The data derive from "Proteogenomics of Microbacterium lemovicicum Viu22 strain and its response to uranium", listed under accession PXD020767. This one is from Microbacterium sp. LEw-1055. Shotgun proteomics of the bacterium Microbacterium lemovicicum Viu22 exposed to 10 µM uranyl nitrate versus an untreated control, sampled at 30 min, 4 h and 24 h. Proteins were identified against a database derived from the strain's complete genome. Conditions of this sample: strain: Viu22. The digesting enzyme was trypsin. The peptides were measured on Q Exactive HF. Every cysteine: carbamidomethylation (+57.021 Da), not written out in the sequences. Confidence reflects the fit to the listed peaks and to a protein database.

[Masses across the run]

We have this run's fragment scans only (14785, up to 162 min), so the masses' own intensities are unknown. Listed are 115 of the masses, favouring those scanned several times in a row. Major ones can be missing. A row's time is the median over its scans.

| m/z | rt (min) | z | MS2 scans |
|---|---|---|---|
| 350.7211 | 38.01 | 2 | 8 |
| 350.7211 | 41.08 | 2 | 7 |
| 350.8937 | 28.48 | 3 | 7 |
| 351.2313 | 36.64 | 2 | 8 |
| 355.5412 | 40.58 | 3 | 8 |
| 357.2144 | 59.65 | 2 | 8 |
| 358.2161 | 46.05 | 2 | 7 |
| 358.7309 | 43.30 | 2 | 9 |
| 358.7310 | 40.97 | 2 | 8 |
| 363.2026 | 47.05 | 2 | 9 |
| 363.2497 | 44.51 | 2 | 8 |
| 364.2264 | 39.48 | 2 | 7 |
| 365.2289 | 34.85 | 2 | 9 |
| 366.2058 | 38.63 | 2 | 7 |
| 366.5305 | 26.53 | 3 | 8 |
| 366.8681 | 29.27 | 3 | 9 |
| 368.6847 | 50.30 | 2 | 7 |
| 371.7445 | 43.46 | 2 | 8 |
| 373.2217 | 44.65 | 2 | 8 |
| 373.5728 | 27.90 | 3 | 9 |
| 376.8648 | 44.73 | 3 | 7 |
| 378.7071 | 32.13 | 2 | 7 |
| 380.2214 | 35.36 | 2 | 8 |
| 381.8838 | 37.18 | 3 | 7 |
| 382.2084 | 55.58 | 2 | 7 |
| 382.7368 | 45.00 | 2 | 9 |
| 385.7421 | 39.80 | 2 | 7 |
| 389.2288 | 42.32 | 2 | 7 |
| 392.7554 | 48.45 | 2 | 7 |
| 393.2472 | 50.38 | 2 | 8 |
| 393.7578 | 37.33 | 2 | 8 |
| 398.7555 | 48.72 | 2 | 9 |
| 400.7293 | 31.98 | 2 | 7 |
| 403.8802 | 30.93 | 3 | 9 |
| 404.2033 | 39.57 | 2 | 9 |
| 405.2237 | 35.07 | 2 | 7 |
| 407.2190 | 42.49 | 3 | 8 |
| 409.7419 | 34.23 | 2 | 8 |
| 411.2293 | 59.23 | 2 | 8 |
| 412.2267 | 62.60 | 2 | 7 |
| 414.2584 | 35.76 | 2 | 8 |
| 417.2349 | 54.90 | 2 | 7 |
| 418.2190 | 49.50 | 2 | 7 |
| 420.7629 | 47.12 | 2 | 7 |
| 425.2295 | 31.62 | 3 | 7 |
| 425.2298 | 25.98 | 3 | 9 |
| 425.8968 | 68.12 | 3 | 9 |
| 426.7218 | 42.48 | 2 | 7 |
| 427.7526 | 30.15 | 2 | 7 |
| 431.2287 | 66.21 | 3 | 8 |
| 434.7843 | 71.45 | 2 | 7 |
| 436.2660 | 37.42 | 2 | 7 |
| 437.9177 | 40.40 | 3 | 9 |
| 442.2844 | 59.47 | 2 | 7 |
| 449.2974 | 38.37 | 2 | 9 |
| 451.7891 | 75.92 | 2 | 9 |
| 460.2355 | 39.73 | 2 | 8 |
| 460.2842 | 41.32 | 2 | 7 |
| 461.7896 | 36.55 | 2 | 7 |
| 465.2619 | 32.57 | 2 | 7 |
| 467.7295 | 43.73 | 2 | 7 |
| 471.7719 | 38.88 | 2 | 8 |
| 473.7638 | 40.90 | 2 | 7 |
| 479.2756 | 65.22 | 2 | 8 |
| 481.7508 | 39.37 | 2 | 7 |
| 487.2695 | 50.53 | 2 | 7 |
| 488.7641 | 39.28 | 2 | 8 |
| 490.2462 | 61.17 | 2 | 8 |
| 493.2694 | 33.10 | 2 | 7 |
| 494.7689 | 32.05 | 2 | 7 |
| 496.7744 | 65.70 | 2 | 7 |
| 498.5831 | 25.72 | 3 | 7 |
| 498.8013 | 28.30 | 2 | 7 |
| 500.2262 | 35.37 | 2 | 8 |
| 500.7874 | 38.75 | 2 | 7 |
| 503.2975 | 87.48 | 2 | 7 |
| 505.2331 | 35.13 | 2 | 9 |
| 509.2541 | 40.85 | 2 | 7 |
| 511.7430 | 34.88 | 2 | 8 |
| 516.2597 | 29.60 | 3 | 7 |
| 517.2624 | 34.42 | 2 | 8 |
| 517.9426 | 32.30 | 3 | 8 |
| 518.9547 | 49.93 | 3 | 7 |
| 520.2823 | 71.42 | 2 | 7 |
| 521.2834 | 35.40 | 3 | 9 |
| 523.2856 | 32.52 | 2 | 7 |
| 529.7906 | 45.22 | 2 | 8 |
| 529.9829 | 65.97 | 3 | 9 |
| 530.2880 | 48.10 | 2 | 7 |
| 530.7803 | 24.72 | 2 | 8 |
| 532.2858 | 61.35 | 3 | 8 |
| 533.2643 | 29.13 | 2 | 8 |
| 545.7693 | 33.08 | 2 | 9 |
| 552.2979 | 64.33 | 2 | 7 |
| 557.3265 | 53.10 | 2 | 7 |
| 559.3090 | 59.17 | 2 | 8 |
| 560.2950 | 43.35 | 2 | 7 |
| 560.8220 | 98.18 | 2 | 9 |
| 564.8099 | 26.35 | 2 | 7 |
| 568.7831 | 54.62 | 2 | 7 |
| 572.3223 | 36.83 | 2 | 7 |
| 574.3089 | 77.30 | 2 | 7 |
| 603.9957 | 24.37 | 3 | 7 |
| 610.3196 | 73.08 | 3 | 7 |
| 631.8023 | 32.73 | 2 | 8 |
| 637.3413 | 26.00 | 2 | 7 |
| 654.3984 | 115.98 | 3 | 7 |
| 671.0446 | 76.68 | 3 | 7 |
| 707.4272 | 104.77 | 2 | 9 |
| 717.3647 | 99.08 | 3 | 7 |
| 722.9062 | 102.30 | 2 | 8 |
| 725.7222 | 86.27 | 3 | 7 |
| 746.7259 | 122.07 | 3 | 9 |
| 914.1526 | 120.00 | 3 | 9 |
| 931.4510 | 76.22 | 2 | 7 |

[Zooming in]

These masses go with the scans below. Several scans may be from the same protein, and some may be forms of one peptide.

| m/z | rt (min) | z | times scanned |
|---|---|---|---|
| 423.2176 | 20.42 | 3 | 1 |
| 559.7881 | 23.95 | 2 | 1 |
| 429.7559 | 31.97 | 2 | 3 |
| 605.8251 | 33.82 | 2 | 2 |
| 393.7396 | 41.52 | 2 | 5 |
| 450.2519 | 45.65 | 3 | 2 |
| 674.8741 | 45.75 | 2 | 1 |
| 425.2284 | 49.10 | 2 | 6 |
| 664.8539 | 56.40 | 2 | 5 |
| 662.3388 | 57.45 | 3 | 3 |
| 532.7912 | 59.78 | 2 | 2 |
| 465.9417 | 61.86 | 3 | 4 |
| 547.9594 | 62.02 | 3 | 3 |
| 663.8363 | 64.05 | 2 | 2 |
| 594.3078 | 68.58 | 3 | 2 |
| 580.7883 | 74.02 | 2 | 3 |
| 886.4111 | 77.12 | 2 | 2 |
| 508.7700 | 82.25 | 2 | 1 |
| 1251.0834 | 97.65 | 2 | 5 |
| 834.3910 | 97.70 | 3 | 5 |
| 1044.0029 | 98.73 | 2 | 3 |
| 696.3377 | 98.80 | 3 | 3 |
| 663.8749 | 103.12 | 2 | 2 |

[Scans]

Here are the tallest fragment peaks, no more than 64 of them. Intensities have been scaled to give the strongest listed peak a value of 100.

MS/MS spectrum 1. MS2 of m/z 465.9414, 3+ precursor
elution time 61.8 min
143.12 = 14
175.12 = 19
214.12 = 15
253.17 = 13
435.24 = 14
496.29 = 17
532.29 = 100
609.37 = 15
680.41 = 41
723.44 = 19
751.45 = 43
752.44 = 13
Proposed peptides:
1. IRPEIAALPPYR [99%]
Ions assigned: 175.12 y1, 253.17 b2-NH3, 435.24 y3, 496.29 b4, 532.29 y4, 609.37 b5, 680.41 b6, 751.45 b7

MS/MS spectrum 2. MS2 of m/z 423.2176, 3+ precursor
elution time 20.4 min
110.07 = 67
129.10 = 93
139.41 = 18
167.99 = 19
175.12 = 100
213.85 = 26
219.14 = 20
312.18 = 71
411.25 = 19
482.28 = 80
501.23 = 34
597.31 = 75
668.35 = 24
Proposed peptides:
1. KAADDVADAVHR [99%]
Ions assigned: 110.07 imm H, 175.12 y1, 312.18 y2, 411.25 y3, 482.28 y4, 501.23 b5, 597.31 y5, 668.35 y6

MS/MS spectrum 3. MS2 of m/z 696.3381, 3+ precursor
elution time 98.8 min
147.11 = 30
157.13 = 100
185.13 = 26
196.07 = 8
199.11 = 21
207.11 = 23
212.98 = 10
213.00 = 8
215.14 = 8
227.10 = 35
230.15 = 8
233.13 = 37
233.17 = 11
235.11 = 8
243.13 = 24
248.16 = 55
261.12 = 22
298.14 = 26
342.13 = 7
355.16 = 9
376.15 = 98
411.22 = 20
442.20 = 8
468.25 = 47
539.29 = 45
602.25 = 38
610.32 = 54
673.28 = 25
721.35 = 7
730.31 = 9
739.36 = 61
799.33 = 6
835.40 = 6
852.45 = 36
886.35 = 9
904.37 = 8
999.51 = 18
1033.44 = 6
Proposed peptides:
1. ALPYDPEAGSSFLEAAGYTK [99%]
Ions assigned: 147.11 y1, 157.13 a2, 185.13 b2, 199.11 internal PE-CO, 207.11 internal SF-CO, 215.14 internal LE-CO, 227.10 internal PE, 230.15 y2-H2O, 233.13 internal PY-CO, 235.11 internal SF, 243.13 internal LE, 248.16 y2, 261.12 internal PY, 298.14 internal PEA, 342.13 internal DPE, 355.16 internal PEAG, 376.15 internal PYD, 411.22 y3, 442.20 internal PEAGS, 468.25 y4, 539.29 y5, 602.25 internal PYDPE, 610.32 y6, 673.28 internal PYDPEA, 721.35 y7-H2O, 739.36 y7, 852.45 y8, 999.51 y9

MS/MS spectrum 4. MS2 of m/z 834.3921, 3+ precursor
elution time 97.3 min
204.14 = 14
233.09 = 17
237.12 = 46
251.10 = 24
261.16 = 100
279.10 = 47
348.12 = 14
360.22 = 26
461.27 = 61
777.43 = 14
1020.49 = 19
Proposed peptides:
1. YDSVGGPLAEEVTYDEDSITVGGK [90%]
Ions assigned: 204.14 y2, 251.10 a2, 261.16 y3, 279.10 b2, 348.12 b3-H2O, 360.22 y4, 461.27 y5, 1020.49 y10

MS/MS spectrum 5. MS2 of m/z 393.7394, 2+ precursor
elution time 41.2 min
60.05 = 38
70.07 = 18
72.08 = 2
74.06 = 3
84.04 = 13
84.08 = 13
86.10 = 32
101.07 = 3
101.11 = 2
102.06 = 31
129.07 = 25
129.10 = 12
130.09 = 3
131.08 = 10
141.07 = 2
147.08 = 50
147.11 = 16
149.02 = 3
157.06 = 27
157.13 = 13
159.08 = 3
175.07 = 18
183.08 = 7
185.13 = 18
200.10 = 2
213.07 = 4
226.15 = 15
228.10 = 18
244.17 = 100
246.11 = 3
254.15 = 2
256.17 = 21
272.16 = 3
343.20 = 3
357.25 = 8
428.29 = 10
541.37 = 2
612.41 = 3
Proposed peptides:
1. SSALALPK [99%]
Ions assigned: 60.05 a1, 70.07 imm P, 84.08 imm K-NH3, 86.10 imm L/I, 101.11 imm K, 129.10 y1-H2O, 130.09 y1-NH3, 131.08 internal SA-CO, 141.07 internal SA-H2O, 147.08 a2, 147.11 y1, 157.06 b2-H2O, 157.13 internal AL-CO, 159.08 internal SA, 175.07 b2, 185.13 internal AL, 226.15 y2-H2O, 228.10 b3-H2O, 244.17 y2, 246.11 b3, 254.15 internal SAL-H2O, 256.17 internal ALA, 272.16 internal SAL, 343.20 internal SALA, 357.25 y3, 428.29 y4, 541.37 y5, 612.41 y6

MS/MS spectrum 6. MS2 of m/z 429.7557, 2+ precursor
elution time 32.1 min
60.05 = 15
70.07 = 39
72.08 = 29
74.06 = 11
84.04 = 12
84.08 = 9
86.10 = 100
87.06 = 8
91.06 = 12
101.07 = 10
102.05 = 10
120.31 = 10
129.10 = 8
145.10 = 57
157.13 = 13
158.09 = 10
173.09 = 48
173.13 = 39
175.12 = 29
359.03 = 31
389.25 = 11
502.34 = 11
Proposed peptides:
1. TASPILTR [98%]
Ions assigned: 60.05 imm S, 70.07 imm P, 74.06 a1, 86.10 imm L/I, 145.10 a2, 158.09 y1-NH3, 173.09 b2, 175.12 y1, 389.25 y3, 502.34 y4

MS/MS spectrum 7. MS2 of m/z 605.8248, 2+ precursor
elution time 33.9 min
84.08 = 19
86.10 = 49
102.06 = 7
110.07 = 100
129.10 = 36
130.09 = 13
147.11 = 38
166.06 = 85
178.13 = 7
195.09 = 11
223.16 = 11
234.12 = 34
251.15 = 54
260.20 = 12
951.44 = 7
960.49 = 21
Proposed peptides:
1. IHGSALGADELK [90%]
From: Transketolase (tktA, A0A4Y3QP12, Microbacterium testaceum)
Ions assigned: 84.08 imm K-NH3, 86.10 imm L/I, 102.06 imm E, 110.07 imm H, 129.10 y1-H2O, 130.09 y1-NH3, 147.11 y1, 195.09 internal HG, 223.16 a2, 251.15 b2, 260.20 y2, 951.44 b10, 960.49 y10

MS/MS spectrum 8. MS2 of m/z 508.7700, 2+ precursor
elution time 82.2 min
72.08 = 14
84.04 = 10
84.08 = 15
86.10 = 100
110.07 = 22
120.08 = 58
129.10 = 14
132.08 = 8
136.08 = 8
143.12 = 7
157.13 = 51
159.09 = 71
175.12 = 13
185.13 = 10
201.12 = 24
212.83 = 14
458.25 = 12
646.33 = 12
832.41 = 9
Proposed peptides:
1. ALWSTPWR [98%]
Ions assigned: 86.10 imm L/I, 157.13 a2, 159.09 imm W, 175.12 y1, 185.13 b2, 458.25 y3, 646.33 y5, 832.41 y6

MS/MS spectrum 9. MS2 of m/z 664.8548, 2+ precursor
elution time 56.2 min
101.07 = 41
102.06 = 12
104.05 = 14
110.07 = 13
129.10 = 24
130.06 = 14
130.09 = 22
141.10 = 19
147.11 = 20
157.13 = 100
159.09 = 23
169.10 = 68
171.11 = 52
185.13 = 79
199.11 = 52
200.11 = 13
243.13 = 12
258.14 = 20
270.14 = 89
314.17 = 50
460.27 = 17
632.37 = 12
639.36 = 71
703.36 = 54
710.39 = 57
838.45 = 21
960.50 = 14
Proposed peptides:
1. TPAVQEATAALEK [99%]
Ions assigned: 101.07 imm Q, 102.06 imm E, 129.10 y1-H2O, 130.09 y1-NH3, 147.11 y1, 171.11 a2, 199.11 b2, 258.14 y2-H2O, 270.14 b3, 314.17 internal ALE, 460.27 y4, 632.37 y6, 960.50 y9

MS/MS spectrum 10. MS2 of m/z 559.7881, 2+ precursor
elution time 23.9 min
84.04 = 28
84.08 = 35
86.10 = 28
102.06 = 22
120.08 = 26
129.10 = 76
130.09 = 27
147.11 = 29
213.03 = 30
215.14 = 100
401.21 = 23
Proposed peptides:
1. TILQSEDQGK [60%]
2. other [40%]
From: DUF4913 domain-containing protein (NMQ05_15275, A0ACD4B439, Microbacterium maritypicum), if the peptide is right
Ions assigned: 84.04 imm E-H2O, 84.08 imm K-NH3, 86.10 imm L/I, 102.06 imm E, 129.10 y1-H2O, 130.09 y1-NH3, 147.11 y1, 215.14 b2

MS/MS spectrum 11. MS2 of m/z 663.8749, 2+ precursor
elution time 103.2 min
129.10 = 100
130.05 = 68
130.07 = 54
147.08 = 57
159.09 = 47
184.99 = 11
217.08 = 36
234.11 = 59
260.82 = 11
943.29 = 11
Proposed peptides:
1. KLPGLEVLGWSQ [60%]
2. other [40%]
Ions assigned: 130.05 y1-NH3, 147.08 y1, 159.09 imm W, 217.08 y2-NH3, 234.11 y2

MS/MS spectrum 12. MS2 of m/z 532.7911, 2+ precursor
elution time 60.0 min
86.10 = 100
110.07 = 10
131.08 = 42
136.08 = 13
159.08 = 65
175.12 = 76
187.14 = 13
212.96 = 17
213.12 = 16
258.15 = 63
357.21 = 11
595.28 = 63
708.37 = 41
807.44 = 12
Proposed peptides:
1. SAVVIFASDR [99%]
Ions assigned: 86.10 imm L/I, 131.08 a2, 159.08 b2, 175.12 y1, 258.15 b3, 357.21 b4, 595.28 y5, 708.37 y6, 807.44 y7

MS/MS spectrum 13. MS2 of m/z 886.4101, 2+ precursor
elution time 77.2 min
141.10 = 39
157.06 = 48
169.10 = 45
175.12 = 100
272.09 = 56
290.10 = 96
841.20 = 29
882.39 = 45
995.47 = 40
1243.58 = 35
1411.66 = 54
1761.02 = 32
Proposed peptides:
1. SSDAPATFLTQEAYDR [90%]
Ions assigned: 141.10 internal AP-CO, 157.06 b2-H2O, 169.10 internal AP, 175.12 y1, 272.09 b3-H2O, 290.10 b3, 882.39 y7, 995.47 y8, 1243.58 y10, 1411.66 y12

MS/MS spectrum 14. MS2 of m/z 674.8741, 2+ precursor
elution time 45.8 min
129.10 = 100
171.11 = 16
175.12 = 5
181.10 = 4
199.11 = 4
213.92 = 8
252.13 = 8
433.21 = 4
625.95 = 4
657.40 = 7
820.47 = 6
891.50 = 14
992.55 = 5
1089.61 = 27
Proposed peptides:
1. MKPTAYVVNVAR [98%]
Ions assigned: 175.12 y1, 433.21 internal PTAY, 657.40 y6, 820.47 y7, 891.50 y8, 992.55 y9, 1089.61 y10

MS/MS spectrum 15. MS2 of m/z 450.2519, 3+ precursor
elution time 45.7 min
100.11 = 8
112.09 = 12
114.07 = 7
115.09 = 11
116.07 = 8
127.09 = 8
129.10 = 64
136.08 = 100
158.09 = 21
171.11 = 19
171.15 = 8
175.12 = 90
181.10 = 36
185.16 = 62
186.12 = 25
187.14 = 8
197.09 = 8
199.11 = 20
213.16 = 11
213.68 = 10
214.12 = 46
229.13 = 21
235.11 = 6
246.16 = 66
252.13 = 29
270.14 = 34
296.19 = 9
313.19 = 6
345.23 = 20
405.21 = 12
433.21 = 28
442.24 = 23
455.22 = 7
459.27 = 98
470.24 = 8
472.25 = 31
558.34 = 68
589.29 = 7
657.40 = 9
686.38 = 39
Proposed peptides:
1. MKPTAYVVNVAR [99%]
Ions assigned: 112.09 imm R-NH3, 136.08 imm Y, 158.09 y1-NH3, 171.11 internal VA, 175.12 y1, 181.10 internal PT-H2O, 186.12 internal VN-CO, 199.11 internal PT, 214.12 internal VN, 229.13 y2-NH3, 235.11 internal AY, 246.16 y2, 252.13 internal PTA-H2O, 270.14 internal PTA, 313.19 internal VVN, 345.23 y3, 433.21 internal PTAY, 442.24 y4-NH3, 459.27 y4, 558.34 y5, 657.40 y6

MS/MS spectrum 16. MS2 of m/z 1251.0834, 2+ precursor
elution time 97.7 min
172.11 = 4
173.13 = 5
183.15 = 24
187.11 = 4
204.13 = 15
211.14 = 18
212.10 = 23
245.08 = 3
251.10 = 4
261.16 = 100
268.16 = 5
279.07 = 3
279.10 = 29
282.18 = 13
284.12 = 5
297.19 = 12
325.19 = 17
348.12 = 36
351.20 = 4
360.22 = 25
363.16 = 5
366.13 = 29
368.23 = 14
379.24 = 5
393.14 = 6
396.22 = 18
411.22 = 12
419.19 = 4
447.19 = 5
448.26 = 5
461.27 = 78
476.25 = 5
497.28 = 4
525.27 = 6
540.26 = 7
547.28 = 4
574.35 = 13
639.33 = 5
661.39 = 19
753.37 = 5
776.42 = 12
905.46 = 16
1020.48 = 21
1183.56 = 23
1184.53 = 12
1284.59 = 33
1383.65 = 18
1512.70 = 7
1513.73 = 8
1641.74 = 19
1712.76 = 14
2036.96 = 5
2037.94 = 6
The same neutral mass as scan 4, in a different charge state and at about the same time. Recurring here: scan 4's b2, y2, y3, y4, y5 and y10.
Proposed peptides:
1. YDSVGGPLAEEVTYDEDSITVGGK [99%]
Ions assigned: 183.15 internal PL-CO, 187.11 y2-NH3, 204.13 y2, 211.14 internal PL, 212.10 internal GGP, 245.08 internal DE, 251.10 a2, 261.16 y3, 268.16 internal GPL, 279.10 b2, 282.18 internal PLA, 325.19 internal GGPL, 348.12 b3-H2O, 360.22 y4, 366.13 b3, 411.22 internal PLAE, 447.19 b4-H2O, 461.27 y5, 540.26 internal PLAEE, 574.35 y6, 639.33 internal PLAEEV, 661.39 y7, 776.42 y8, 905.46 y9, 1020.48 y10, 1183.56 y11, 1284.59 y12, 1383.65 y13, 1512.70 y14, 1641.74 y15, 1712.76 y16, 2036.96 y20

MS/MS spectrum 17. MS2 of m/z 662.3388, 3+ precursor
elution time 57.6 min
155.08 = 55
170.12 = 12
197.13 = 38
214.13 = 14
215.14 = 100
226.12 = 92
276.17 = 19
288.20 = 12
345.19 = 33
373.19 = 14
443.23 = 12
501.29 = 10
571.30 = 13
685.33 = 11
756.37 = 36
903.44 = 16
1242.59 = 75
Proposed peptides:
1. EIPGAFKPNQFANQNGPR [90%]
Ions assigned: 155.08 internal PG, 215.14 a2, 226.12 internal PGA, 276.17 internal FK, 373.19 internal PGAF, 443.23 y4, 571.30 y5, 685.33 y6, 756.37 y7, 903.44 y8, 1242.59 y11

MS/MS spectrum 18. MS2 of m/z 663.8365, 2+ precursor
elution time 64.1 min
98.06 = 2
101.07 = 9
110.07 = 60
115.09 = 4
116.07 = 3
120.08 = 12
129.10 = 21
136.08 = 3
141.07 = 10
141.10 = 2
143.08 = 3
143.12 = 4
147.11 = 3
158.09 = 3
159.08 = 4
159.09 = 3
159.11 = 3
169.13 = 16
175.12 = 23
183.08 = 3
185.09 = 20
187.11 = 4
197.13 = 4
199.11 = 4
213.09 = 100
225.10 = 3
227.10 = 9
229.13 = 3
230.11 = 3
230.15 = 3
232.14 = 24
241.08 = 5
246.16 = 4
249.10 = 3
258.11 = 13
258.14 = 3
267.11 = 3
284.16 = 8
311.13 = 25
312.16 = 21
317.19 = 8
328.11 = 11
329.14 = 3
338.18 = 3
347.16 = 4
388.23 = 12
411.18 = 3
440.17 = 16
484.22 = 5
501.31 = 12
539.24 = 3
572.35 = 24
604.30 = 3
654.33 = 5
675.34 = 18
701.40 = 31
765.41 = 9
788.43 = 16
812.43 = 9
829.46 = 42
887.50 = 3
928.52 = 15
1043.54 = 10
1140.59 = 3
Proposed peptides:
1. ADPDVQEALAAAR [99%]
Ions assigned: 101.07 imm Q, 158.09 y1-NH3, 159.08 a2, 175.12 y1, 229.13 y2-NH3, 246.16 y2, 311.13 internal QEA-H2O, 312.16 internal PDV, 317.19 y3, 328.11 internal DPD, 329.14 internal QEA, 388.23 y4, 501.31 y5, 572.35 y6, 701.40 y7, 812.43 y8-NH3, 829.46 y8, 928.52 y9, 1043.54 y10, 1140.59 y11

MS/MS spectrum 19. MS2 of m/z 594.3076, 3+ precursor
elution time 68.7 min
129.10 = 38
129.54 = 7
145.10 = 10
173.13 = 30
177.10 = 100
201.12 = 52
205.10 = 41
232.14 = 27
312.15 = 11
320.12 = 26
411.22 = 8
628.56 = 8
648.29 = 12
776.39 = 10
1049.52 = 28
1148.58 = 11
Proposed peptides:
1. GFDITVVTTAKTDAEGR [90%]
Ions assigned: 173.13 internal TV-CO, 177.10 a2, 201.12 internal TV, 205.10 b2, 232.14 y2, 320.12 b3, 648.29 y6, 776.39 y7, 1049.52 y10, 1148.58 y11

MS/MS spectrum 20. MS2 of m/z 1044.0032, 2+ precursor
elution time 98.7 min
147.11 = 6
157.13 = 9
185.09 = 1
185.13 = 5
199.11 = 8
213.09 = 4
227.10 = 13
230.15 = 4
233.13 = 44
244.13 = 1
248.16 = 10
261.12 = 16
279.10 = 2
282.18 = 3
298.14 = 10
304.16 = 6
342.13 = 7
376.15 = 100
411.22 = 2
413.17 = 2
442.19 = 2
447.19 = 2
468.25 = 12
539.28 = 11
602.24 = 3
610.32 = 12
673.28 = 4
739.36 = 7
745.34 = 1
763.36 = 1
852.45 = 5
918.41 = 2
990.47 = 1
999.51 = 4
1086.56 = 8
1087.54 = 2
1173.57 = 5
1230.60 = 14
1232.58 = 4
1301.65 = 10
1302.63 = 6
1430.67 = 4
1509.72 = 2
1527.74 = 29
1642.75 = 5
The same neutral mass as scan 3, in a different charge state and at about the same time. The peaks in common include scan 3's y2, y3, y4, y5, y6, y7, y8 and y9.
Proposed peptides:
1. ALPYDPEAGSSFLEAAGYTK [99%]
Ions assigned: 147.11 y1, 157.13 a2, 185.09 internal DP-CO, 185.13 b2, 199.11 internal PE-CO, 213.09 internal DP, 227.10 internal PE, 230.15 y2-H2O, 233.13 internal PY-CO, 248.16 y2, 261.12 internal PY, 279.10 internal YD, 282.18 b3, 298.14 internal PEA, 342.13 internal DPE, 376.15 internal PYD, 411.22 y3, 413.17 internal DPEA, 442.19 internal PEAGS, 468.25 y4, 539.28 y5, 602.24 internal PYDPE, 610.32 y6, 673.28 internal PYDPEA, 739.36 y7, 852.45 y8, 999.51 y9, 1086.56 y10, 1173.57 y11, 1230.60 y12, 1301.65 y13, 1430.67 y14, 1509.72 y15-H2O, 1527.74 y15, 1642.75 y16

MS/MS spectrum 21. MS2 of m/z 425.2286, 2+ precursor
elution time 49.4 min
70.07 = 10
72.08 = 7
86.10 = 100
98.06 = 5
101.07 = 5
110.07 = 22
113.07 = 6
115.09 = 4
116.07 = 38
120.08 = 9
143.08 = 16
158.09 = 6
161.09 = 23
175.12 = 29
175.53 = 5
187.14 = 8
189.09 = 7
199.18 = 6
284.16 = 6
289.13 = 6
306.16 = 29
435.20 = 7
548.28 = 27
Proposed peptides:
1. STILEMR [99%]
From: Xylose ABC transporter ATP-binding protein (xylG_1, A0A4Y3QID6, Microbacterium testaceum)
Ions assigned: 86.10 imm L/I, 158.09 y1-NH3, 161.09 a2, 175.12 y1, 189.09 b2, 284.16 b3-H2O, 289.13 y2-NH3, 306.16 y2, 435.20 y3, 548.28 y4

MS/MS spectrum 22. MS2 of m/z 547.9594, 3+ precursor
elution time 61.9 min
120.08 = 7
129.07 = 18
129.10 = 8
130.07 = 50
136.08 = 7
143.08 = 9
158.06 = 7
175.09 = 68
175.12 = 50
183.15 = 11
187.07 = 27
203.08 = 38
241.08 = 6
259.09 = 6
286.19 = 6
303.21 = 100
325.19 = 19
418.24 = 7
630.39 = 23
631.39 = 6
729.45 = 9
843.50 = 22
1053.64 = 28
Proposed peptides:
1. MAAGEEPLNVVIDKR [99%]
Ions assigned: 129.07 internal AG, 143.08 internal AA, 175.09 a2, 175.12 y1, 187.07 internal GE, 203.08 b2, 241.08 internal EE-H2O, 259.09 internal EE, 286.19 y2-NH3, 303.21 y2, 325.19 internal PLN, 418.24 y3, 630.39 y5, 729.45 y6, 843.50 y7, 1053.64 y9

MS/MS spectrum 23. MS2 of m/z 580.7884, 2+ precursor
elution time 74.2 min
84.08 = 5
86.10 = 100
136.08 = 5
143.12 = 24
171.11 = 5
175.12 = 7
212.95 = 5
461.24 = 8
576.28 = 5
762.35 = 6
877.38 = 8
Proposed peptides:
1. GLIDWDATNR [99%]
From: Xylose ABC transporter ATP-binding protein (xylG_1, A0A4Y3QID6, Microbacterium testaceum)
Ions assigned: 86.10 imm L/I, 143.12 a2, 171.11 b2, 175.12 y1, 461.24 y4, 576.28 y5, 762.35 y6, 877.38 y7

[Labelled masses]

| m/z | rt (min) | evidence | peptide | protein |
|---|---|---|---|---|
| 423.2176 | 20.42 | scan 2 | KAADDVADAVHR | - |
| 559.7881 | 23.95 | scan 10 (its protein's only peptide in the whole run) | TILQSEDQGK (uncertain) | DUF4913 domain-containing protein (A0ACD4B439), if the peptide is right (rests on one peptide) |
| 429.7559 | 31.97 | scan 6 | TASPILTR | - |
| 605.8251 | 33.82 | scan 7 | IHGSALGADELK | tktA |
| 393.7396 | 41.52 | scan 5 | SSALALPK | - |
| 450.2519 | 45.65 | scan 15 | MKPTAYVVNVAR | - |
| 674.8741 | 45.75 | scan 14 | MKPTAYVVNVAR | - |
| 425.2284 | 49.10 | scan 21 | STILEMR | Xylose ABC transporter ATP-binding protein (A0A4Y3QID6) |
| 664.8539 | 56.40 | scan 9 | TPAVQEATAALEK | - |
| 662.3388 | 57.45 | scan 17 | EIPGAFKPNQFANQNGPR | - |
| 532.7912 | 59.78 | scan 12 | SAVVIFASDR | - |
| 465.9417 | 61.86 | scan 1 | IRPEIAALPPYR | - |
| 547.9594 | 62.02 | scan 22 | MAAGEEPLNVVIDKR | - |
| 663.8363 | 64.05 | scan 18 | ADPDVQEALAAAR | - |
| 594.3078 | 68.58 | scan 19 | GFDITVVTTAKTDAEGR | - |
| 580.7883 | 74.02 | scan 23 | GLIDWDATNR | Xylose ABC transporter ATP-binding protein (A0A4Y3QID6) |
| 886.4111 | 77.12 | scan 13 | SSDAPATFLTQEAYDR | - |
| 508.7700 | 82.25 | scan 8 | ALWSTPWR | - |
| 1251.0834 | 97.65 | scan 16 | YDSVGGPLAEEVTYDEDSITVGGK | - |
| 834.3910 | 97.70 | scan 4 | YDSVGGPLAEEVTYDEDSITVGGK | - |
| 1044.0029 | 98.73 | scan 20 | ALPYDPEAGSSFLEAAGYTK | - |
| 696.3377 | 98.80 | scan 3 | ALPYDPEAGSSFLEAAGYTK | - |
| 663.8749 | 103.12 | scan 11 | KLPGLEVLGWSQ (uncertain) | - |

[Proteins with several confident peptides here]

- Scans 21 and 23: 2 peptides of Xylose ABC transporter ATP-binding protein (xylG_1, A0A4Y3QID6, Microbacterium testaceum). These scans cover residues 2-8 and 112-121 of its 514 residues.